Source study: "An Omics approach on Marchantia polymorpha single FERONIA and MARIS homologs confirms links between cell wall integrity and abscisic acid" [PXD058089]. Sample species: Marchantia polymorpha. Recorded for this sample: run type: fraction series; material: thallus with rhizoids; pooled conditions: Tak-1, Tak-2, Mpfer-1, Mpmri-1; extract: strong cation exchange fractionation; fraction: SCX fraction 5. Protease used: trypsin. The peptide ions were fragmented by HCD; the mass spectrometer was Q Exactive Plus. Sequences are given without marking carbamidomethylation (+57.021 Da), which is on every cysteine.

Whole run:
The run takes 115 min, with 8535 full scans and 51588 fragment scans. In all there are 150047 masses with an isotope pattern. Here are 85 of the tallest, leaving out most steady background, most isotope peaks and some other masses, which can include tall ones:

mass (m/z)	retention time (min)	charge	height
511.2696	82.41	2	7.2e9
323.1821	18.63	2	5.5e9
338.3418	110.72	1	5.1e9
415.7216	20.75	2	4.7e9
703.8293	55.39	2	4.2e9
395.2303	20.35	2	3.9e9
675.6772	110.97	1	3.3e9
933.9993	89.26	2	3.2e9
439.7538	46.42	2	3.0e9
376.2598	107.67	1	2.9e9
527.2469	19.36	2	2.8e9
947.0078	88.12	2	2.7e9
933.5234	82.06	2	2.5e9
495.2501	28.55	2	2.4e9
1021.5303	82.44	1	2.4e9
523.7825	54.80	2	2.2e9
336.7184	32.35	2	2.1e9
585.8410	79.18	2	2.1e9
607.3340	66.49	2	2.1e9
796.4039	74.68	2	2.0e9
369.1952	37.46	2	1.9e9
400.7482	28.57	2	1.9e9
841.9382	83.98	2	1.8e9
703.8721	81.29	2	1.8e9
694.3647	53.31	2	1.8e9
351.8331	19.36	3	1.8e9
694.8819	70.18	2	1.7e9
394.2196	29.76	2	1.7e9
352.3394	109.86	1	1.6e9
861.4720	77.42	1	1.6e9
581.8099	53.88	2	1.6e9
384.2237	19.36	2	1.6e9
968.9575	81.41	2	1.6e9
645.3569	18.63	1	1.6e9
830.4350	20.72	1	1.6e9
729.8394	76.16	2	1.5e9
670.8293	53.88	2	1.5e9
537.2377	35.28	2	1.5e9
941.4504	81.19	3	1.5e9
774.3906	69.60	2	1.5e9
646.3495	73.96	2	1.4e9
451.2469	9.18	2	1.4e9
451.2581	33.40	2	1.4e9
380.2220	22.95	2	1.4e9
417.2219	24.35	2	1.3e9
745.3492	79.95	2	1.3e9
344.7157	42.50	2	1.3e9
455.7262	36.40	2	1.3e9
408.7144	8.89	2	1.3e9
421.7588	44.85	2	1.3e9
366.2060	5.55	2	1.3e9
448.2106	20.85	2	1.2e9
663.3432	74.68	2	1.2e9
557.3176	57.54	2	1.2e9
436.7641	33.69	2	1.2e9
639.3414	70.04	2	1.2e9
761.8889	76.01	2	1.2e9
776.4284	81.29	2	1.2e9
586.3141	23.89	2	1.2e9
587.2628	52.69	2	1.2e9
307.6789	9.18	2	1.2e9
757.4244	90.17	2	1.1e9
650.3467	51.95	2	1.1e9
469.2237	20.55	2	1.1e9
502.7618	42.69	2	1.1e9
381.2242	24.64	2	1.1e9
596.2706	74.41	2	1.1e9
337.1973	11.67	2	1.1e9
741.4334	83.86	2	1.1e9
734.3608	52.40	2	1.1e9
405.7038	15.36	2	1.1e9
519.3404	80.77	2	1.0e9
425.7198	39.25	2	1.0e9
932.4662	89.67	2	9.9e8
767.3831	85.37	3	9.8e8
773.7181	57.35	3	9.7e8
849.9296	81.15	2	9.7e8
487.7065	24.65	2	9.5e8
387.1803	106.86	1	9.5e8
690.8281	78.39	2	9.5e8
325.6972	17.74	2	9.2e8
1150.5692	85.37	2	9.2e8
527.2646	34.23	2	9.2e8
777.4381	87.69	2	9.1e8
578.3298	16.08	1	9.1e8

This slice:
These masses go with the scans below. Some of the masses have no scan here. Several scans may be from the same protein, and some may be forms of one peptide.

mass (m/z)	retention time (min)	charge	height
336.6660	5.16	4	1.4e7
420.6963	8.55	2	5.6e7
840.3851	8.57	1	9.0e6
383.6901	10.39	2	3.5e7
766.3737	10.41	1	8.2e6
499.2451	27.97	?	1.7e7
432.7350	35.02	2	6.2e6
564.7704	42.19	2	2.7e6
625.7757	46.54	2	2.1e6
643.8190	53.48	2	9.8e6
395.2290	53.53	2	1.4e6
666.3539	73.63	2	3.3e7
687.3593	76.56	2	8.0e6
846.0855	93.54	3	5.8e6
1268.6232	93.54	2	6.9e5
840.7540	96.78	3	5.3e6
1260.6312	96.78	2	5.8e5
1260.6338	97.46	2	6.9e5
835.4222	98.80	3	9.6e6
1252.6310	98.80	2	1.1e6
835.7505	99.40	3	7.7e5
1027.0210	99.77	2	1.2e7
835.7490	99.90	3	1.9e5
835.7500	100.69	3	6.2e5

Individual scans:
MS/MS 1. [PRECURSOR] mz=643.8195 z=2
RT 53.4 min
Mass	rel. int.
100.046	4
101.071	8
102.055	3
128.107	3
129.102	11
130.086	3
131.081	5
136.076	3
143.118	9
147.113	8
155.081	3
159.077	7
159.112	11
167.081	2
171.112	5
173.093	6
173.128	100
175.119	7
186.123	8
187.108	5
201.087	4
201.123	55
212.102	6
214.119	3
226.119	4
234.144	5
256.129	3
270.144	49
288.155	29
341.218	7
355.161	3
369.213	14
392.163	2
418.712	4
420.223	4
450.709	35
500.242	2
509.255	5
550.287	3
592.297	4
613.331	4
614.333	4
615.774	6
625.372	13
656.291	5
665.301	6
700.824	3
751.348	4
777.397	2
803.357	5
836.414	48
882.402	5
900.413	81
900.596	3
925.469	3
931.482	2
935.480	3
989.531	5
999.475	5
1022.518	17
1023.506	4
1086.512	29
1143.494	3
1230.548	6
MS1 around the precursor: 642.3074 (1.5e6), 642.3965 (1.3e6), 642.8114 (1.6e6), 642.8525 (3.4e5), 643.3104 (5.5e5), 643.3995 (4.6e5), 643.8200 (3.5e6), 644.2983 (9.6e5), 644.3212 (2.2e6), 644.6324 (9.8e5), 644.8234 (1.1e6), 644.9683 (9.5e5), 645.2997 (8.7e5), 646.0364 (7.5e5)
Proposed peptides:
1. TVSVPFM[Oxidation]TSSSK, probability 99%
Protein: Serpin domain-containing protein (Mp_1g00380, A0AAF6AJY0)
Matched peaks:
m/z 129.102: y1-H2O
m/z 130.086: y1-NH3
m/z 147.113: y1
m/z 159.112: VS-CO internal
m/z 173.128: a2
m/z 187.108: VS internal
m/z 201.123: b2
m/z 234.144: y2
m/z 270.144: b3-H2O
m/z 288.155: b3
m/z 369.213: b4-H2O
m/z 392.163: PFM[Oxidation] internal
m/z 418.712: y8-CH4SO^2
m/z 450.709: y8^2
m/z 500.242: y9^2
m/z 509.255: y5
m/z 592.297: y6-CH4SO
m/z 613.331: b6-H2O
m/z 656.291: y6
m/z 803.357: y7
m/z 836.414: y8-CH4SO
m/z 882.402: y8-H2O
m/z 900.413: y8
m/z 935.480: y9-CH4SO
m/z 999.475: y9
m/z 1022.518: y10-CH4SO
m/z 1086.512: y10

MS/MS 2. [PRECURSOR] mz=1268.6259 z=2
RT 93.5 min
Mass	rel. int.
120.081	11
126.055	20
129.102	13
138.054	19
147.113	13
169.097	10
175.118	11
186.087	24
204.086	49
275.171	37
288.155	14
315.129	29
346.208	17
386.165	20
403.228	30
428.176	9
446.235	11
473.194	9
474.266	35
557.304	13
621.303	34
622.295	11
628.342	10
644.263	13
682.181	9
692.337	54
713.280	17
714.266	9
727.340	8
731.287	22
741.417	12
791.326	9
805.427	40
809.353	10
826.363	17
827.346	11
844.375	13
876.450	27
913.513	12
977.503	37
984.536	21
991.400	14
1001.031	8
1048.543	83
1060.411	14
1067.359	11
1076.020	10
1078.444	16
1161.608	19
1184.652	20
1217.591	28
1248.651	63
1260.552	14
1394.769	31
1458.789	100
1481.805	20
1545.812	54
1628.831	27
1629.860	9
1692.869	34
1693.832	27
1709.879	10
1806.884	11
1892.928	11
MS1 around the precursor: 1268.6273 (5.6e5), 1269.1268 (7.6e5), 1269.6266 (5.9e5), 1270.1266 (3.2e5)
Proposed peptides:
1. NAEASGNSLM[Oxidation]SPISIATALAM[Oxidation]AGAGAK, probability 99%
Protein: Serpin domain-containing protein (Mp_1g00380, A0AAF6AJY0)
Matched peaks:
m/z 129.102: y1-H2O
m/z 147.113: y1
m/z 186.087: b2
m/z 275.171: y3
m/z 315.129: b3
m/z 346.208: y4
m/z 386.165: b4
m/z 403.228: y5
m/z 473.194: b5
m/z 474.266: y6
m/z 557.304: y7-CH4SO
m/z 621.303: y7
m/z 628.342: y8-CH4SO
m/z 644.263: b7
m/z 692.337: y8
m/z 713.280: b8-H2O
m/z 714.266: b8-NH3
m/z 731.287: b8
m/z 741.417: y9-CH4SO
m/z 805.427: y9
m/z 826.363: b9-H2O
m/z 827.346: b9-NH3
m/z 844.375: b9
m/z 876.450: y10
m/z 977.503: y11
m/z 984.536: y12-CH4SO
m/z 991.400: b10
m/z 1048.543: y12
m/z 1078.444: b11
m/z 1161.608: y13
m/z 1184.652: y14-CH4SO
m/z 1248.651: y14
m/z 1458.789: y16
m/z 1545.812: y17
m/z 1692.869: y18

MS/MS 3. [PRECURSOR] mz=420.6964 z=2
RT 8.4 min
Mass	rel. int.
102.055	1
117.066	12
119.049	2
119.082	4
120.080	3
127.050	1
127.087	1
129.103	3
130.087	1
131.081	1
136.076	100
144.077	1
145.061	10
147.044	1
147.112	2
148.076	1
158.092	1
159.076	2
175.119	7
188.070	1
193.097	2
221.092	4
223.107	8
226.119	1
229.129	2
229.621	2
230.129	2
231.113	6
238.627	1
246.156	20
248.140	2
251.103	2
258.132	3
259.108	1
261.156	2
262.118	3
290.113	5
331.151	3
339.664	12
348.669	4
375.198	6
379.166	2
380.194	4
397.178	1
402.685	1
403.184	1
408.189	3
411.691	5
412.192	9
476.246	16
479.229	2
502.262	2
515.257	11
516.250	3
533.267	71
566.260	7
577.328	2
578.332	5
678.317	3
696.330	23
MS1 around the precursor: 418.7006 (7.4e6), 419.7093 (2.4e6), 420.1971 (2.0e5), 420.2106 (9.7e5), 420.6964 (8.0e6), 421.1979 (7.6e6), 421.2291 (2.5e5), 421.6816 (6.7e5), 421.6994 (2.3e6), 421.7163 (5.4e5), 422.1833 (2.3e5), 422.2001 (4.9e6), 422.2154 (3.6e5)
Proposed peptides:
1. GSYGTEAR, probability 99%
Protein: Serpin domain-containing protein (Mp_1g00380, A0AAF6AJY0)
Matched peaks:
m/z 102.055: immonium E
m/z 117.066: a2
m/z 127.050: b2-H2O
m/z 131.081: GT-CO internal
m/z 136.076: immonium Y
m/z 145.061: b2
m/z 158.092: y1-NH3
m/z 159.076: GT internal
m/z 175.119: y1
m/z 193.097: YG-CO internal
m/z 221.092: YG internal
m/z 223.107: SY-CO internal
m/z 229.129: y2-NH3
m/z 229.621: y4-H2O^2
m/z 238.627: y4^2
m/z 246.156: y2
m/z 251.103: SY internal
m/z 258.132: y5-H2O^2
m/z 290.113: b3-H2O
m/z 339.664: y6-H2O^2
m/z 348.669: y6^2
m/z 375.198: y3
m/z 411.691: p-H2O^2
m/z 476.246: y4
m/z 515.257: y5-H2O
m/z 533.267: y5
m/z 678.317: y6-H2O
m/z 696.330: y6

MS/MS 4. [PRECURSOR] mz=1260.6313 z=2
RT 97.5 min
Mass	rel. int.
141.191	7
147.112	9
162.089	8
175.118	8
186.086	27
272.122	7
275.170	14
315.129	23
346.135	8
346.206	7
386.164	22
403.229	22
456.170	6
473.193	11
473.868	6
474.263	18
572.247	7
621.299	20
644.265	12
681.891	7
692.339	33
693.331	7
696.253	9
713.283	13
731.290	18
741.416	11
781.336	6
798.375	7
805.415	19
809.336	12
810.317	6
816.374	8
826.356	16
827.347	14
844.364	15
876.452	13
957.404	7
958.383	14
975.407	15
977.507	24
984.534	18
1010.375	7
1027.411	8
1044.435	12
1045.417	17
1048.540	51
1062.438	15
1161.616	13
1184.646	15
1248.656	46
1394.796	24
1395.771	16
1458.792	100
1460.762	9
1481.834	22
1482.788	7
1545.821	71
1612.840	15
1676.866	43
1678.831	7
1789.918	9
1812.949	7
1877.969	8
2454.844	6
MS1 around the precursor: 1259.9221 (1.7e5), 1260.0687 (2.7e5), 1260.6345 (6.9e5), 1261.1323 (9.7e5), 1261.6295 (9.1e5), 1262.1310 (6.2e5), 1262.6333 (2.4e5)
Compared with scan 2, this peptide measures about 15.99 Da lighter. The peaks in common include scan 2's y9, y10, y11, y12, y13, y14, y16 and y17. Shifted by that mass: that scan's b10 to 975.407, b11 to 1062.438, y18 to 1676.866.
Proposed peptides:
1. NAEASGNSLMSPISIATALAM[Oxidation]AGAGAK, probability 99%
Protein: Serpin domain-containing protein (Mp_1g00380, A0AAF6AJY0)
Matched peaks:
m/z 147.112: y1
m/z 186.086: b2
m/z 272.122: AEA internal
m/z 275.170: y3
m/z 315.129: b3
m/z 346.135: SGNS internal
m/z 346.206: y4
m/z 386.164: b4
m/z 403.229: y5
m/z 456.170: b5-NH3
m/z 473.193: b5
m/z 474.263: y6
m/z 621.299: y7
m/z 644.265: b7
m/z 692.339: y8
m/z 713.283: b8-H2O
m/z 731.290: b8
m/z 741.416: y9-CH4SO
m/z 805.415: y9
m/z 816.374: a9
m/z 826.356: b9-H2O
m/z 827.347: b9-NH3
m/z 844.364: b9
m/z 876.452: y10
m/z 957.404: b10-H2O
m/z 958.383: b10-NH3
m/z 975.407: b10
m/z 977.507: y11
m/z 984.534: y12-CH4SO
m/z 1044.435: b11-H2O
m/z 1045.417: b11-NH3
m/z 1048.540: y12
m/z 1062.438: b11
m/z 1161.616: y13
m/z 1248.656: y14
m/z 1394.796: y16-CH4SO
m/z 1458.792: y16
m/z 1545.821: y17
m/z 1676.866: y18
m/z 1789.918: y19

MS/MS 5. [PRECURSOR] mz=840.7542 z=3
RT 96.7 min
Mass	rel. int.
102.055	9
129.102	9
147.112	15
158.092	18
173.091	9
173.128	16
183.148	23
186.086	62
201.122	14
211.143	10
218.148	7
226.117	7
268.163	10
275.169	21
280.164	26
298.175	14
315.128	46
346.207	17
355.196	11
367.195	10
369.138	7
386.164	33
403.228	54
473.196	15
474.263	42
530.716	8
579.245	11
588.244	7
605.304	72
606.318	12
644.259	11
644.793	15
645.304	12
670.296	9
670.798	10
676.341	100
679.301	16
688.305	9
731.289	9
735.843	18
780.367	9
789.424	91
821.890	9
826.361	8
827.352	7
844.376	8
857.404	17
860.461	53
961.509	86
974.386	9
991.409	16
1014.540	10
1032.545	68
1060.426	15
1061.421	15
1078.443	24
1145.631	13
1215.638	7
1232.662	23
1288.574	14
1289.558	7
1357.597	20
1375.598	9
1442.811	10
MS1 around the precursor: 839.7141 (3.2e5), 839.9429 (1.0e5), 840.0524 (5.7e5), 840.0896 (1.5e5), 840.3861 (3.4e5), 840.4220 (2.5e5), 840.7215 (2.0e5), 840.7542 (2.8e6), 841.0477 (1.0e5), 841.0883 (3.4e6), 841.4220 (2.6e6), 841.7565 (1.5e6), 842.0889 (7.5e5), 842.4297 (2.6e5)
Same neutral mass as scan 4, at another charge. A modification may sit on another residue here, which would move the fragments between the two sites. Shared peaks include that scan's b7, b8, b9, y1, y3, y4, y5 and y6.
Proposed peptides:
1. NAEASGNSLM[Oxidation]SPISIATALAMAGAGAK, probability 99%
Protein: Serpin domain-containing protein (Mp_1g00380, A0AAF6AJY0)
Matched peaks:
m/z 102.055: immonium E
m/z 129.102: y1-H2O
m/z 147.112: y1
m/z 158.092: a2
m/z 173.091: AT internal
m/z 183.148: PI-CO internal
m/z 186.086: b2
m/z 201.122: y2-NH3
m/z 211.143: PI internal
m/z 218.148: y2
m/z 275.169: y3
m/z 280.164: SPI-H2O internal
m/z 298.175: SPI internal
m/z 315.128: b3
m/z 346.207: y4
m/z 369.138: b4-NH3
m/z 386.164: b4
m/z 403.228: y5
m/z 473.196: b5
m/z 474.263: y6
m/z 605.304: y7
m/z 644.259: b7
m/z 676.341: y8
m/z 731.289: b8
m/z 789.424: y9
m/z 826.361: b9-H2O
m/z 827.352: b9-NH3
m/z 844.376: b9
m/z 860.461: y10
m/z 961.509: y11
m/z 974.386: b10-NH3
m/z 991.409: b10
m/z 1014.540: y12-H2O
m/z 1032.545: y12
m/z 1060.426: b11-H2O
m/z 1061.421: b11-NH3
m/z 1078.443: b11
m/z 1145.631: y13
m/z 1215.638: y14-NH3
m/z 1232.662: y14
m/z 1288.574: b13
m/z 1357.597: b14-H2O
m/z 1375.598: b14

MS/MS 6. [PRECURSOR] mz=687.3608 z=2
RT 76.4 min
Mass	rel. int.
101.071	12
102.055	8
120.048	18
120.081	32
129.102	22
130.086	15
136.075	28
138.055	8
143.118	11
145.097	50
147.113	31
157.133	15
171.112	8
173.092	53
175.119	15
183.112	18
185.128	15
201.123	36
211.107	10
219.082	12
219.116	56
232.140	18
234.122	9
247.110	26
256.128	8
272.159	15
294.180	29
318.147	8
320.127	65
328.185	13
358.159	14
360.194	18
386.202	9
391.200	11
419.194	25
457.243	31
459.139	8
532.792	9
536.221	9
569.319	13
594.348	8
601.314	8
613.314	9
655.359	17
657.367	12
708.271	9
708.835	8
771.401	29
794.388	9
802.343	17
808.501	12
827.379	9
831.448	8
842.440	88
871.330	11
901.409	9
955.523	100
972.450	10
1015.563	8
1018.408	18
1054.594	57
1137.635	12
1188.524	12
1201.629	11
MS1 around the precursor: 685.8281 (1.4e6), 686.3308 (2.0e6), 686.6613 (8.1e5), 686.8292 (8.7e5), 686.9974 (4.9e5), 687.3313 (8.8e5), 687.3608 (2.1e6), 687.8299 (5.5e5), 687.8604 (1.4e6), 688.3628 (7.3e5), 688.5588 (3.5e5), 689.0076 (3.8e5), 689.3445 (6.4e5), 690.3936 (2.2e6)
Proposed peptides:
1. TAM[Oxidation]VLANSLYFK, probability 99%
Protein: Serpin domain-containing protein (Mp_1g00380, A0AAF6AJY0)
Matched peaks:
m/z 120.081: immonium F
m/z 129.102: y1-H2O
m/z 130.086: y1-NH3
m/z 136.075: immonium Y
m/z 145.097: a2
m/z 147.113: y1
m/z 157.133: LA-CO internal
m/z 173.092: b2
m/z 183.112: SL-H2O internal
m/z 185.128: LA internal
m/z 201.123: SL internal
m/z 219.116: M[Oxidation]V-CO internal
m/z 247.110: M[Oxidation]V internal
m/z 256.128: b3-CH4SO
m/z 294.180: y2
m/z 318.147: AM[Oxidation]V internal
m/z 320.127: b3
m/z 360.194: M[Oxidation]VL internal
m/z 386.202: y6^2
m/z 391.200: a4
m/z 419.194: b4
m/z 457.243: y3
m/z 569.319: y10-CH4SO^2
m/z 601.314: y10^2
m/z 655.359: p-CH4SO^2
m/z 771.401: y6
m/z 842.440: y7
m/z 955.523: y8
m/z 1054.594: y9
m/z 1137.635: y10-CH4SO
m/z 1201.629: y10

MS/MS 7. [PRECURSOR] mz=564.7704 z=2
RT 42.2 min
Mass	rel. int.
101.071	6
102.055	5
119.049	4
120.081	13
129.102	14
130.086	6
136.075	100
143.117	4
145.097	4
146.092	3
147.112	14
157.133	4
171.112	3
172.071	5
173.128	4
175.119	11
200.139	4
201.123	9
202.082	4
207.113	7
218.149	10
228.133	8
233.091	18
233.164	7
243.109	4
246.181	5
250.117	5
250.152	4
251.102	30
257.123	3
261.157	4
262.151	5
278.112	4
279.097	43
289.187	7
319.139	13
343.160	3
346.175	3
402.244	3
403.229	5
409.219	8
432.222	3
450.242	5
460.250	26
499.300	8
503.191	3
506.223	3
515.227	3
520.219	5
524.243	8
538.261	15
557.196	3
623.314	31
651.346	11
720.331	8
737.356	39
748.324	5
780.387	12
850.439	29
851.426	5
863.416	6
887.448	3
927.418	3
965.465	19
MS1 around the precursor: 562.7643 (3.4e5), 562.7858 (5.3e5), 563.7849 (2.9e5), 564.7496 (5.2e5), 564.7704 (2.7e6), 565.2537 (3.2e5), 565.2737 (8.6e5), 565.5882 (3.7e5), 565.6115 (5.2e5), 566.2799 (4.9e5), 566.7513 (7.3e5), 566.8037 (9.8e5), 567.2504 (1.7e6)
Proposed peptides:
1. YDINYGNAAK, probability 99%
Protein: Amidohydrolase-related domain-containing protein (Mp_3g24770, A0AAF6B4G5)
Matched peaks:
m/z 129.102: y1-H2O
m/z 130.086: y1-NH3
m/z 136.075: immonium Y
m/z 147.112: y1
m/z 172.071: GN internal
m/z 200.139: y2-H2O
m/z 201.123: y2-NH3
m/z 218.149: y2
m/z 228.133: IN internal
m/z 243.109: GNA internal
m/z 250.117: NY-CO internal
m/z 251.102: a2
m/z 257.123: NAA internal
m/z 278.112: NY internal
m/z 279.097: b2
m/z 289.187: y3
m/z 343.160: DIN internal
m/z 403.229: y4
m/z 460.250: y5
m/z 506.223: b4
m/z 623.314: y6
m/z 720.331: y7-NH3
m/z 737.356: y7
m/z 850.439: y8
m/z 965.465: y9

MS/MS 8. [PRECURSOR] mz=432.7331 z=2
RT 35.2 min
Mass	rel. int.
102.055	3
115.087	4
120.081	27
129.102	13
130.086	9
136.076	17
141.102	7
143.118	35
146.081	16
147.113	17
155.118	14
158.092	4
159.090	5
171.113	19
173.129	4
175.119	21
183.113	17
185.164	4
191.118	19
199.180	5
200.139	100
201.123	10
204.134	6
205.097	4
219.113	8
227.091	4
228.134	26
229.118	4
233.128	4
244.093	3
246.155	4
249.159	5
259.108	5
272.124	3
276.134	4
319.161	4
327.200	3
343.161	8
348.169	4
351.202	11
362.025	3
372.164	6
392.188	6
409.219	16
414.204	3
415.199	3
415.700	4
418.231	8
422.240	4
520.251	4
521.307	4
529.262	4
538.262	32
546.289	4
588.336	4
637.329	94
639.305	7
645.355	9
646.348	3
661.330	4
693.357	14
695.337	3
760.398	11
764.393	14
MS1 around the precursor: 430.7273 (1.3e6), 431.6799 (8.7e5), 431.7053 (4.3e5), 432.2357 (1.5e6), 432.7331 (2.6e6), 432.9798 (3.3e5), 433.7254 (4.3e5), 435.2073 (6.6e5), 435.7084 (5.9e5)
Proposed peptides:
1. NIVEYAR, probability 99%
Protein: Beta-hexosaminidase (Mp_6g06940, A0AAF6BPB6)
Matched peaks:
m/z 102.055: immonium E
m/z 136.076: immonium Y
m/z 158.092: y1-NH3
m/z 175.119: y1
m/z 200.139: a2
m/z 201.123: VE-CO internal
m/z 228.134: b2
m/z 229.118: VE internal
m/z 246.155: y2
m/z 327.200: b3
m/z 392.188: y3-NH3
m/z 409.219: y3
m/z 520.251: y4-H2O
m/z 538.262: y4
m/z 637.329: y5

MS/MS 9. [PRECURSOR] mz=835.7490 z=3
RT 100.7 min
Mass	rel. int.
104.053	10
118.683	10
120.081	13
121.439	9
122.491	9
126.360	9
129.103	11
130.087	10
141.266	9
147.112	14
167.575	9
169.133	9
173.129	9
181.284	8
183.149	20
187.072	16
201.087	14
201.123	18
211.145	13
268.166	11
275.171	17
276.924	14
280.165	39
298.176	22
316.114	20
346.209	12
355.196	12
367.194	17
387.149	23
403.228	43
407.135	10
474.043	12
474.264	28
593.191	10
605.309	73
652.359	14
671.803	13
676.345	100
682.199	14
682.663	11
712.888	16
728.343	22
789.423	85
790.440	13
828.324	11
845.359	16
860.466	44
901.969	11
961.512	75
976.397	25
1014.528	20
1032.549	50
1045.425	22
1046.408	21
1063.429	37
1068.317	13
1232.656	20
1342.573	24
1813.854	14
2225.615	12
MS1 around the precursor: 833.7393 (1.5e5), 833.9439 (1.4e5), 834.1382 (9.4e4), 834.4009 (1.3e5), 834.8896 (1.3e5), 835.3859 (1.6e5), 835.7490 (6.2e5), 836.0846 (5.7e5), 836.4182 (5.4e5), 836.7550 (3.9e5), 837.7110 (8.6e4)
Relative to scan 5, the neutral mass is about 15.02 Da lighter. The peaks in common include scan 5's y6, y7, y8, y9, y10, y11, y12 and y14. Moved by the same mass: scan 5's b10 to 976.397, b11 to 1063.429.
Proposed peptides:
1. N[Deamidated]AEASGNSLMSPISIATALAMAGAGAK, probability 98%
Protein: Serpin domain-containing protein (Mp_1g00380, A0AAF6AJY0)
Matched peaks:
m/z 104.053: immonium M
m/z 129.103: y1-H2O
m/z 130.087: y1-NH3
m/z 147.112: y1
m/z 183.149: PI-CO internal
m/z 187.072: b2
m/z 201.087: AE internal
m/z 201.123: y2-NH3
m/z 211.145: PI internal
m/z 275.171: y3
m/z 280.165: SPI-H2O internal
m/z 298.176: SPI internal
m/z 316.114: b3
m/z 346.209: y4
m/z 387.149: b4
m/z 403.228: y5
m/z 474.264: y6
m/z 605.309: y7
m/z 676.345: y8
m/z 712.888: y16-H2O^2
m/z 789.423: y9
m/z 828.324: b9-NH3
m/z 845.359: b9
m/z 860.466: y10
m/z 961.512: y11
m/z 976.397: b10
m/z 1014.528: y12-H2O
m/z 1032.549: y12
m/z 1045.425: b11-H2O
m/z 1046.408: b11-NH3
m/z 1063.429: b11
m/z 1232.656: y14
m/z 1342.573: b14-H2O

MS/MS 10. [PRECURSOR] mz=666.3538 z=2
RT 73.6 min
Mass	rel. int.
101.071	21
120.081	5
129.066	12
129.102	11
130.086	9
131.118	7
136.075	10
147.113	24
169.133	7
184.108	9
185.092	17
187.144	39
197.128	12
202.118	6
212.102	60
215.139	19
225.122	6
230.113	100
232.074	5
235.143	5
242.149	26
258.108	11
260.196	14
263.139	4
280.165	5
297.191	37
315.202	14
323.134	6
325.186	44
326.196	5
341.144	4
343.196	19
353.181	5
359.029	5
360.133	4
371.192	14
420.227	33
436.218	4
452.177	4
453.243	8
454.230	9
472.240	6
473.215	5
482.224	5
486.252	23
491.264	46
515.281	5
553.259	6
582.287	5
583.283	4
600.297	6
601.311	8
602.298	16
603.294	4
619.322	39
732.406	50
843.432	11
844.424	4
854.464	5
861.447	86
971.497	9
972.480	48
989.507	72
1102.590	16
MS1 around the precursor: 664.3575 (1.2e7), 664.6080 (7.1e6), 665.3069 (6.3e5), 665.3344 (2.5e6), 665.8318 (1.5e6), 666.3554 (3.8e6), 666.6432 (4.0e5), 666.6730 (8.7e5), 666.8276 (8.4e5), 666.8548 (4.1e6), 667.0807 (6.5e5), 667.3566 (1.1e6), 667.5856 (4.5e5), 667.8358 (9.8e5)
Proposed peptides:
1. GATLQEIQACLK, probability 99%
Protein: Serpin domain-containing protein (Mp_1g00380, A0AAF6AJY0)
Matched peaks:
m/z 101.071: a2
m/z 129.066: b2
m/z 129.102: y1-H2O
m/z 130.086: y1-NH3
m/z 147.113: y1
m/z 187.144: TL-CO internal
m/z 197.128: TL-H2O internal
m/z 202.118: a3
m/z 212.102: b3-H2O
m/z 215.139: TL internal
m/z 230.113: b3
m/z 232.074: AC internal
m/z 242.149: LQ internal
m/z 258.108: QE internal
m/z 260.196: y2
m/z 315.202: a4
m/z 325.186: b4-H2O
m/z 343.196: b4
m/z 353.181: LQE-H2O internal
m/z 360.133: QAC internal
m/z 371.192: LQE internal
m/z 420.227: y3
m/z 453.243: b5-H2O
m/z 454.230: b5-NH3
m/z 472.240: TLQE internal
m/z 473.215: IQAC internal
m/z 486.252: y8-H2O^2
m/z 491.264: y4
m/z 582.287: b6-H2O
m/z 600.297: b6
m/z 602.298: y5-NH3
m/z 619.322: y5
m/z 732.406: y6
m/z 843.432: y7-H2O
m/z 844.424: y7-NH3
m/z 861.447: y7
m/z 971.497: y8-H2O
m/z 972.480: y8-NH3
m/z 989.507: y8
m/z 1102.590: y9

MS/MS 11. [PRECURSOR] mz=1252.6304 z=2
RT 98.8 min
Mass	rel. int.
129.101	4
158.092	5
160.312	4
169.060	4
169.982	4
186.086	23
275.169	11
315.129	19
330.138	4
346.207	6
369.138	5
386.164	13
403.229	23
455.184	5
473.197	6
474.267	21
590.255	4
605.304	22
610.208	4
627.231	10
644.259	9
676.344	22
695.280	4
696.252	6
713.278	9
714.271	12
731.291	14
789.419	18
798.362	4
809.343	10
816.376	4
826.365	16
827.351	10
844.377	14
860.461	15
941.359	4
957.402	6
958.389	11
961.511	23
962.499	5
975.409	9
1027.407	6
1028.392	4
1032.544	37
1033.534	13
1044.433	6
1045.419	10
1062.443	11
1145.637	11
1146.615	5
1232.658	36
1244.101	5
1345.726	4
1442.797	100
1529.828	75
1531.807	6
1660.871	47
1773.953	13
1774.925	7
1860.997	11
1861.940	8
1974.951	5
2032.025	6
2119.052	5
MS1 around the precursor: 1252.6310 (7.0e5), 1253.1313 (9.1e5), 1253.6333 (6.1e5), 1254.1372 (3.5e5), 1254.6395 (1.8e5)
Against scan 9, the neutral mass is about 0.98 Da lighter. The peaks in common include scan 9's y6, y7, y8, y9, y10, y11, y12 and y14. Moved by the same mass: scan 9's b2 to 186.086, b3 to 315.129, b4 to 386.164, b9 to 844.377, b10 to 975.409.
Proposed peptides:
1. NAEASGNSLMSPISIATALAMAGAGAK, probability 99%
Protein: Serpin domain-containing protein (Mp_1g00380, A0AAF6AJY0)
Matched peaks:
m/z 129.101: y1-H2O
m/z 158.092: a2
m/z 169.060: b2-NH3
m/z 186.086: b2
m/z 275.169: y3
m/z 315.129: b3
m/z 330.138: ASGN internal
m/z 346.207: y4
m/z 369.138: b4-NH3
m/z 386.164: b4
m/z 403.229: y5
m/z 455.184: b5-H2O
m/z 473.197: b5
m/z 474.267: y6
m/z 605.304: y7
m/z 627.231: b7-NH3
m/z 644.259: b7
m/z 676.344: y8
m/z 713.278: b8-H2O
m/z 714.271: b8-NH3
m/z 731.291: b8
m/z 789.419: y9
m/z 816.376: a9
m/z 826.365: b9-H2O
m/z 827.351: b9-NH3
m/z 844.377: b9
m/z 860.461: y10
m/z 957.402: b10-H2O
m/z 958.389: b10-NH3
m/z 961.511: y11
m/z 975.409: b10
m/z 1032.544: y12
m/z 1044.433: b11-H2O
m/z 1045.419: b11-NH3
m/z 1062.443: b11
m/z 1145.637: y13
m/z 1232.658: y14
m/z 1244.101: p-NH3^2
m/z 1442.797: y16
m/z 1529.828: y17
m/z 1660.871: y18
m/z 1773.953: y19
m/z 1860.997: y20
m/z 2032.025: y22
m/z 2119.052: y23

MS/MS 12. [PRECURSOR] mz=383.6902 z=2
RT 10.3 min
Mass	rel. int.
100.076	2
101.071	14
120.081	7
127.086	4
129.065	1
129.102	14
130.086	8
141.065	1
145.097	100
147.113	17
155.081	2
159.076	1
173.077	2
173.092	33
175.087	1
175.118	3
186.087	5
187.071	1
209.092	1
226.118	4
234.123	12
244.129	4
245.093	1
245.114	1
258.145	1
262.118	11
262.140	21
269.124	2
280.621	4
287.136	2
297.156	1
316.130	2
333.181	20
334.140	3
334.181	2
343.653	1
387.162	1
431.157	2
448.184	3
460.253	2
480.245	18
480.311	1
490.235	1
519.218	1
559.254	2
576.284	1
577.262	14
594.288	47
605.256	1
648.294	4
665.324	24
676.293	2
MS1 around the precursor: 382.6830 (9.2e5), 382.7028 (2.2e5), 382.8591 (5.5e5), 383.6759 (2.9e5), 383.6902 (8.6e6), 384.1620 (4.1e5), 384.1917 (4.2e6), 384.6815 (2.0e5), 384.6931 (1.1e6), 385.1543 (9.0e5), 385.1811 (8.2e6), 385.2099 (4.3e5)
Proposed peptides:
1. TANFADK, probability 99%
Protein: Serpin domain-containing protein (Mp_1g00380, A0AAF6AJY0)
Matched peaks:
m/z 120.081: immonium F
m/z 129.102: y1-H2O
m/z 130.086: y1-NH3
m/z 145.097: a2
m/z 147.113: y1
m/z 155.081: b2-H2O
m/z 159.076: AD-CO internal
m/z 173.092: b2
m/z 186.087: AN internal
m/z 187.071: AD internal
m/z 234.123: NF-CO internal
m/z 244.129: y2-H2O
m/z 245.114: y2-NH3
m/z 262.118: NF internal
m/z 262.140: y2
m/z 269.124: b3-H2O
m/z 287.136: b3
m/z 334.140: FAD internal
m/z 448.184: NFAD internal
m/z 480.245: y4
m/z 576.284: y5-H2O
m/z 577.262: y5-NH3
m/z 594.288: y5
m/z 648.294: y6-NH3
m/z 665.324: y6

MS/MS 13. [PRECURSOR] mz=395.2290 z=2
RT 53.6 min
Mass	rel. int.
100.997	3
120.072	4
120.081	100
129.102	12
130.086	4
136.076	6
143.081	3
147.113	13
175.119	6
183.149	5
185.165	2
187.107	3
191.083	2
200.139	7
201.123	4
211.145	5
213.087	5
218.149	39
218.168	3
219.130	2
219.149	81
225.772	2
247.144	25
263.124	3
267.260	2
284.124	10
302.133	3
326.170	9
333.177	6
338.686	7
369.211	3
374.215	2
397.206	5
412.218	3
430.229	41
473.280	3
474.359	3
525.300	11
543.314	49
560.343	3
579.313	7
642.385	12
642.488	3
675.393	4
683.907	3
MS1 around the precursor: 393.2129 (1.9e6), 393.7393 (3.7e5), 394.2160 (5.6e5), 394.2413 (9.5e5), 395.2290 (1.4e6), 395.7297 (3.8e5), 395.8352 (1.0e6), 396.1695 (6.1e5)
Proposed peptides:
1. FVLPDAK, probability 99%
Protein: Serpin domain-containing protein (Mp_1g00380, A0AAF6AJY0)
Matched peaks:
m/z 120.081: immonium F
m/z 129.102: y1-H2O
m/z 130.086: y1-NH3
m/z 147.113: y1
m/z 183.149: LP-CO internal
m/z 200.139: y2-H2O
m/z 201.123: y2-NH3
m/z 211.145: LP internal
m/z 213.087: PD internal
m/z 218.149: y2
m/z 219.149: a2
m/z 247.144: b2
m/z 284.124: PDA internal
m/z 326.170: LPD internal
m/z 333.177: y3
m/z 397.206: LPDA internal
m/z 412.218: y4-H2O
m/z 430.229: y4
m/z 525.300: y5-H2O
m/z 543.314: y5
m/z 642.385: y6

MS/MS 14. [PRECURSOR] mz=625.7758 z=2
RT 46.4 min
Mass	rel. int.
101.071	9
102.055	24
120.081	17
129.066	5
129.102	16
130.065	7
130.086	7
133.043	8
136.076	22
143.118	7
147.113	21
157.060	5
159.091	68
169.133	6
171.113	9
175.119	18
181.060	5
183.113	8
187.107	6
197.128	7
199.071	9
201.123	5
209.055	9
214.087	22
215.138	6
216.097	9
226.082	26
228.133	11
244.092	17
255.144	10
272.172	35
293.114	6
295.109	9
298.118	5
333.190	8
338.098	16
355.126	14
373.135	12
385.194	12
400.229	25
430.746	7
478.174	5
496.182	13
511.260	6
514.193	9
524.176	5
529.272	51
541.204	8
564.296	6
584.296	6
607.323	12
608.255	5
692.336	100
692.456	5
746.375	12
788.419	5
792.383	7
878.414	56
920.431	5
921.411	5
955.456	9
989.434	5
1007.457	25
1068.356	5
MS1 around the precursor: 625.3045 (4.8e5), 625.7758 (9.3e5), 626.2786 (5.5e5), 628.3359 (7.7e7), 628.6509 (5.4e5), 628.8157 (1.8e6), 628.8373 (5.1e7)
Proposed peptides:
1. ENEWYEQPR, probability 99%
Protein: 4-(cytidine 5'-diphospho)-2-C-methyl-D-erythritol kinase (Mp_1g16290, A0AAF6AQS3)
Matched peaks:
m/z 101.071: immonium Q
m/z 102.055: a1
m/z 136.076: immonium Y
m/z 159.091: immonium W
m/z 175.119: y1
m/z 216.097: a2
m/z 226.082: b2-H2O
m/z 244.092: b2
m/z 255.144: y2-NH3
m/z 272.172: y2
m/z 293.114: YE internal
m/z 355.126: b3-H2O
m/z 373.135: b3
m/z 400.229: y3
m/z 511.260: y4-H2O
m/z 529.272: y4
m/z 541.204: b4-H2O
m/z 692.336: y5
m/z 878.414: y6
m/z 1007.457: y7

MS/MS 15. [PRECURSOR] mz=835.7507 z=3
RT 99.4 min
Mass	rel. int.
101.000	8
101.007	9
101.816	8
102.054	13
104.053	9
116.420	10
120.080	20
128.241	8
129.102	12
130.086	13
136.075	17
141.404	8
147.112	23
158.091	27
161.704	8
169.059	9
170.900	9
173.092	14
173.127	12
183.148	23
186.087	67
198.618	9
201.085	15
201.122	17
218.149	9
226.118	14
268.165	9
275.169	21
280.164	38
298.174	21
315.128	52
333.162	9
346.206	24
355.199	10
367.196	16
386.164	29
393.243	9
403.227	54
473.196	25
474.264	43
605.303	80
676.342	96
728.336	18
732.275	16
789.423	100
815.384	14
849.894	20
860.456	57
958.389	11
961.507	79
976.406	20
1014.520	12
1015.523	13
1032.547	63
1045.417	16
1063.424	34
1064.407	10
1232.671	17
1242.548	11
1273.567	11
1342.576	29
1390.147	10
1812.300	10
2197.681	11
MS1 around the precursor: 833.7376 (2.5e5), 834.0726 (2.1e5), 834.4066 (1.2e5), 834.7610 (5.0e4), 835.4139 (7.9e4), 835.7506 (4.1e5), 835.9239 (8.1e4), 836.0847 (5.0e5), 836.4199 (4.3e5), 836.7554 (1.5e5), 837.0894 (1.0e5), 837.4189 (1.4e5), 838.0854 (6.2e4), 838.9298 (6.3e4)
The same precursor as scan 9. A modification may sit on another residue here, which would move the fragments between the two sites. Shared peaks include that scan's y6, y7, y8, y9, y10, y11, y12 and y14.
Proposed peptides:
1. NAEASGN[Deamidated]SLMSPISIATALAMAGAGAK, probability 95%
Protein: Serpin domain-containing protein (Mp_1g00380, A0AAF6AJY0)
Matched peaks:
m/z 102.054: immonium E
m/z 104.053: immonium M
m/z 129.102: y1-H2O
m/z 130.086: y1-NH3
m/z 147.112: y1
m/z 158.091: a2
m/z 169.059: b2-NH3
m/z 173.092: AT internal
m/z 186.087: b2
m/z 201.085: AE internal
m/z 201.122: y2-NH3
m/z 218.149: y2
m/z 275.169: y3
m/z 280.164: SPI-H2O internal
m/z 298.174: SPI internal
m/z 315.128: b3
m/z 346.206: y4
m/z 386.164: b4
m/z 403.227: y5
m/z 473.196: b5
m/z 474.264: y6
m/z 605.303: y7
m/z 676.342: y8
m/z 732.275: b8
m/z 789.423: y9
m/z 860.456: y10
m/z 958.389: b10-H2O
m/z 961.507: y11
m/z 976.406: b10
m/z 1015.523: y12-NH3
m/z 1032.547: y12
m/z 1045.417: b11-H2O
m/z 1063.424: b11
m/z 1232.671: y14
m/z 1273.567: b13
m/z 1342.576: b14-H2O

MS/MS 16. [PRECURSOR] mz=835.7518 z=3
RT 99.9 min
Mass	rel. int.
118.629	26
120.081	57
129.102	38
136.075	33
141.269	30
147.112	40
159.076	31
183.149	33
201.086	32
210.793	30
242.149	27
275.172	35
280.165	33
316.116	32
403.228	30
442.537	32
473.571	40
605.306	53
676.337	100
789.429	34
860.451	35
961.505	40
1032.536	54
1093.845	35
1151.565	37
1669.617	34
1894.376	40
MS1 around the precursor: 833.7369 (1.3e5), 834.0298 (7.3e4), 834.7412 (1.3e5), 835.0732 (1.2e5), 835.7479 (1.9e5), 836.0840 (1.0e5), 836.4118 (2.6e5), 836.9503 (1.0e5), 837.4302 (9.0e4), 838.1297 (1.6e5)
The same precursor as scan 15. A modification may sit on another residue here, which would move the fragments between the two sites. Shared peaks include scan 15's y3, y5, y7, y8, y9, y10, y11 and y12.
Proposed peptides:
1. N[Deamidated]AEASGNSLMSPISIATALAMAGAGAK, probability 70%
2. NAEASGN[Deamidated]SLMSPISIATALAMAGAGAK, probability 10%
3. NAEASGNSLMSPISIATALAMAGAGAK via the M+1 peak, probability 10%
The extra dalton could be deamidation or an isotope peak.
Protein: Serpin domain-containing protein (Mp_1g00380, A0AAF6AJY0)
Matched peaks (first sequence):
m/z 129.102: y1-H2O
m/z 147.112: y1
m/z 159.076: a2
m/z 201.086: AE internal
m/z 275.172: y3
m/z 316.116: b3
m/z 403.228: y5
m/z 605.306: y7
m/z 676.337: y8
m/z 789.429: y9
m/z 860.451: y10
m/z 961.505: y11
m/z 1032.536: y12
m/z 1151.565: y25-NH3^2

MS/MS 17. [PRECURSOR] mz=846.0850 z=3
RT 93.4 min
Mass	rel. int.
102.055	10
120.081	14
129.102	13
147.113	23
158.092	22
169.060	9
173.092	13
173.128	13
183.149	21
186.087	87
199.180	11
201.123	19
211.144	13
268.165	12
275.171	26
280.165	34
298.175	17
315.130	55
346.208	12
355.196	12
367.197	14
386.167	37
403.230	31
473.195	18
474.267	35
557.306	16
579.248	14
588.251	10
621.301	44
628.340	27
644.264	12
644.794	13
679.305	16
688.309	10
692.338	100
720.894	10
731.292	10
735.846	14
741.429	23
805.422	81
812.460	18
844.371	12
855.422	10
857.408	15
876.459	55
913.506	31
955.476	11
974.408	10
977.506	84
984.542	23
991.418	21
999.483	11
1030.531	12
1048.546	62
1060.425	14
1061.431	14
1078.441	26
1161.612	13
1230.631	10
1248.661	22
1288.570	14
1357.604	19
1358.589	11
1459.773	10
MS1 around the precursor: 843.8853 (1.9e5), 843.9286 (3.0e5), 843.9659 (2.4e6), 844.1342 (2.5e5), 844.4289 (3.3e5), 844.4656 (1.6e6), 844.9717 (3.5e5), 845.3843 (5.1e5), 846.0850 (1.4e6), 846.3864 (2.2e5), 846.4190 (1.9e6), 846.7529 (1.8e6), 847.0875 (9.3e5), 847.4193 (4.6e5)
The same neutral mass as scan 2, at another charge and at about the same time. Shared peaks include that scan's y6, y7, y8, y9, y10, y11, y12 and y14.
Proposed peptides:
1. NAEASGNSLM[Oxidation]SPISIATALAM[Oxidation]AGAGAK, probability 99%
Protein: Serpin domain-containing protein (Mp_1g00380, A0AAF6AJY0)
Matched peaks:
m/z 102.055: immonium E
m/z 129.102: y1-H2O
m/z 147.113: y1
m/z 158.092: a2
m/z 169.060: b2-NH3
m/z 173.092: AT internal
m/z 183.149: PI-CO internal
m/z 186.087: b2
m/z 201.123: y2-NH3
m/z 211.144: PI internal
m/z 275.171: y3
m/z 280.165: SPI-H2O internal
m/z 298.175: SPI internal
m/z 315.130: b3
m/z 346.208: y4
m/z 386.167: b4
m/z 403.230: y5
m/z 473.195: b5
m/z 474.267: y6
m/z 557.306: y7-CH4SO
m/z 621.301: y7
m/z 628.340: y8-CH4SO
m/z 644.264: b7
m/z 692.338: y8
m/z 720.894: y16-H2O^2
m/z 731.292: b8
m/z 741.429: y9-CH4SO
m/z 805.422: y9
m/z 812.460: y10-CH4SO
m/z 844.371: b9
m/z 876.459: y10
m/z 913.506: y11-CH4SO
m/z 977.506: y11
m/z 984.542: y12-CH4SO
m/z 991.418: b10
m/z 1030.531: y12-H2O
m/z 1048.546: y12
m/z 1060.425: b11-H2O
m/z 1061.431: b11-H2O 13C
m/z 1078.441: b11
m/z 1248.661: y14
m/z 1288.570: b13
m/z 1357.604: b14-H2O
m/z 1358.589: b14-NH3

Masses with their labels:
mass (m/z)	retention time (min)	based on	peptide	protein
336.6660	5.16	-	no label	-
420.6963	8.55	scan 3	GSYGTEAR	Serpin domain-containing protein (A0AAF6AJY0)
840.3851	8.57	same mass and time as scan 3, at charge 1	GSYGTEAR	Serpin domain-containing protein (A0AAF6AJY0)
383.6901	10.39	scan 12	TANFADK	Serpin domain-containing protein (A0AAF6AJY0)
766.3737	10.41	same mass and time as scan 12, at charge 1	TANFADK	Serpin domain-containing protein (A0AAF6AJY0)
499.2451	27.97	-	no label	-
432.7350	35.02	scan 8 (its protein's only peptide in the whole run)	NIVEYAR	Beta-hexosaminidase (A0AAF6BPB6) (rests on one peptide)
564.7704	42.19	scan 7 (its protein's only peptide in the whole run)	YDINYGNAAK	Amidohydrolase-related domain-containing protein (A0AAF6B4G5) (rests on one peptide)
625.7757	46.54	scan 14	ENEWYEQPR	4-(cytidine 5'-diphospho)-2-C-methyl-D-erythritol kinase (A0AAF6AQS3)
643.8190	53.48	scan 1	TVSVPFM[Oxidation]TSSSK	Serpin domain-containing protein (A0AAF6AJY0)
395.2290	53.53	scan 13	FVLPDAK	Serpin domain-containing protein (A0AAF6AJY0)
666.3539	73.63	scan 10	GATLQEIQACLK	Serpin domain-containing protein (A0AAF6AJY0)
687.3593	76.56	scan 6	TAM[Oxidation]VLANSLYFK	Serpin domain-containing protein (A0AAF6AJY0)
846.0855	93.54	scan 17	NAEASGNSLM[Oxidation]SPISIATALAM[Oxidation]AGAGAK	Serpin domain-containing protein (A0AAF6AJY0)
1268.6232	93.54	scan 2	NAEASGNSLM[Oxidation]SPISIATALAM[Oxidation]AGAGAK	Serpin domain-containing protein (A0AAF6AJY0)
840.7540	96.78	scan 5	NAEASGNSLM[Oxidation]SPISIATALAMAGAGAK	Serpin domain-containing protein (A0AAF6AJY0)
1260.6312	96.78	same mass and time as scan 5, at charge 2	NAEASGNSLM[Oxidation]SPISIATALAMAGAGAK	Serpin domain-containing protein (A0AAF6AJY0)
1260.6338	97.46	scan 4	NAEASGNSLMSPISIATALAM[Oxidation]AGAGAK	Serpin domain-containing protein (A0AAF6AJY0)
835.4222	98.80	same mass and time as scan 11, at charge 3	NAEASGNSLMSPISIATALAMAGAGAK	Serpin domain-containing protein (A0AAF6AJY0)
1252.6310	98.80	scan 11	NAEASGNSLMSPISIATALAMAGAGAK	Serpin domain-containing protein (A0AAF6AJY0)
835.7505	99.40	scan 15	NAEASGN[Deamidated]SLMSPISIATALAMAGAGAK	Serpin domain-containing protein (A0AAF6AJY0)
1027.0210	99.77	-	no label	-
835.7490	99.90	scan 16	N[Deamidated]AEASGNSLMSPISIATALAMAGAGAK (uncertain)	Serpin domain-containing protein (A0AAF6AJY0)
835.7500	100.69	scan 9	N[Deamidated]AEASGNSLMSPISIATALAMAGAGAK	Serpin domain-containing protein (A0AAF6AJY0)

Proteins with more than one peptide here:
- Scans 1, 2, 3, 4, 5, 6, 9, 10, 11, 12, 13, 15, 16 and 17: 7 peptides of Serpin domain-containing protein (Mp_1g00380, A0AAF6AJY0). These scans cover residues 25-63, 117-131, 164-175, 199-210 and 239-245 of its 393 residues.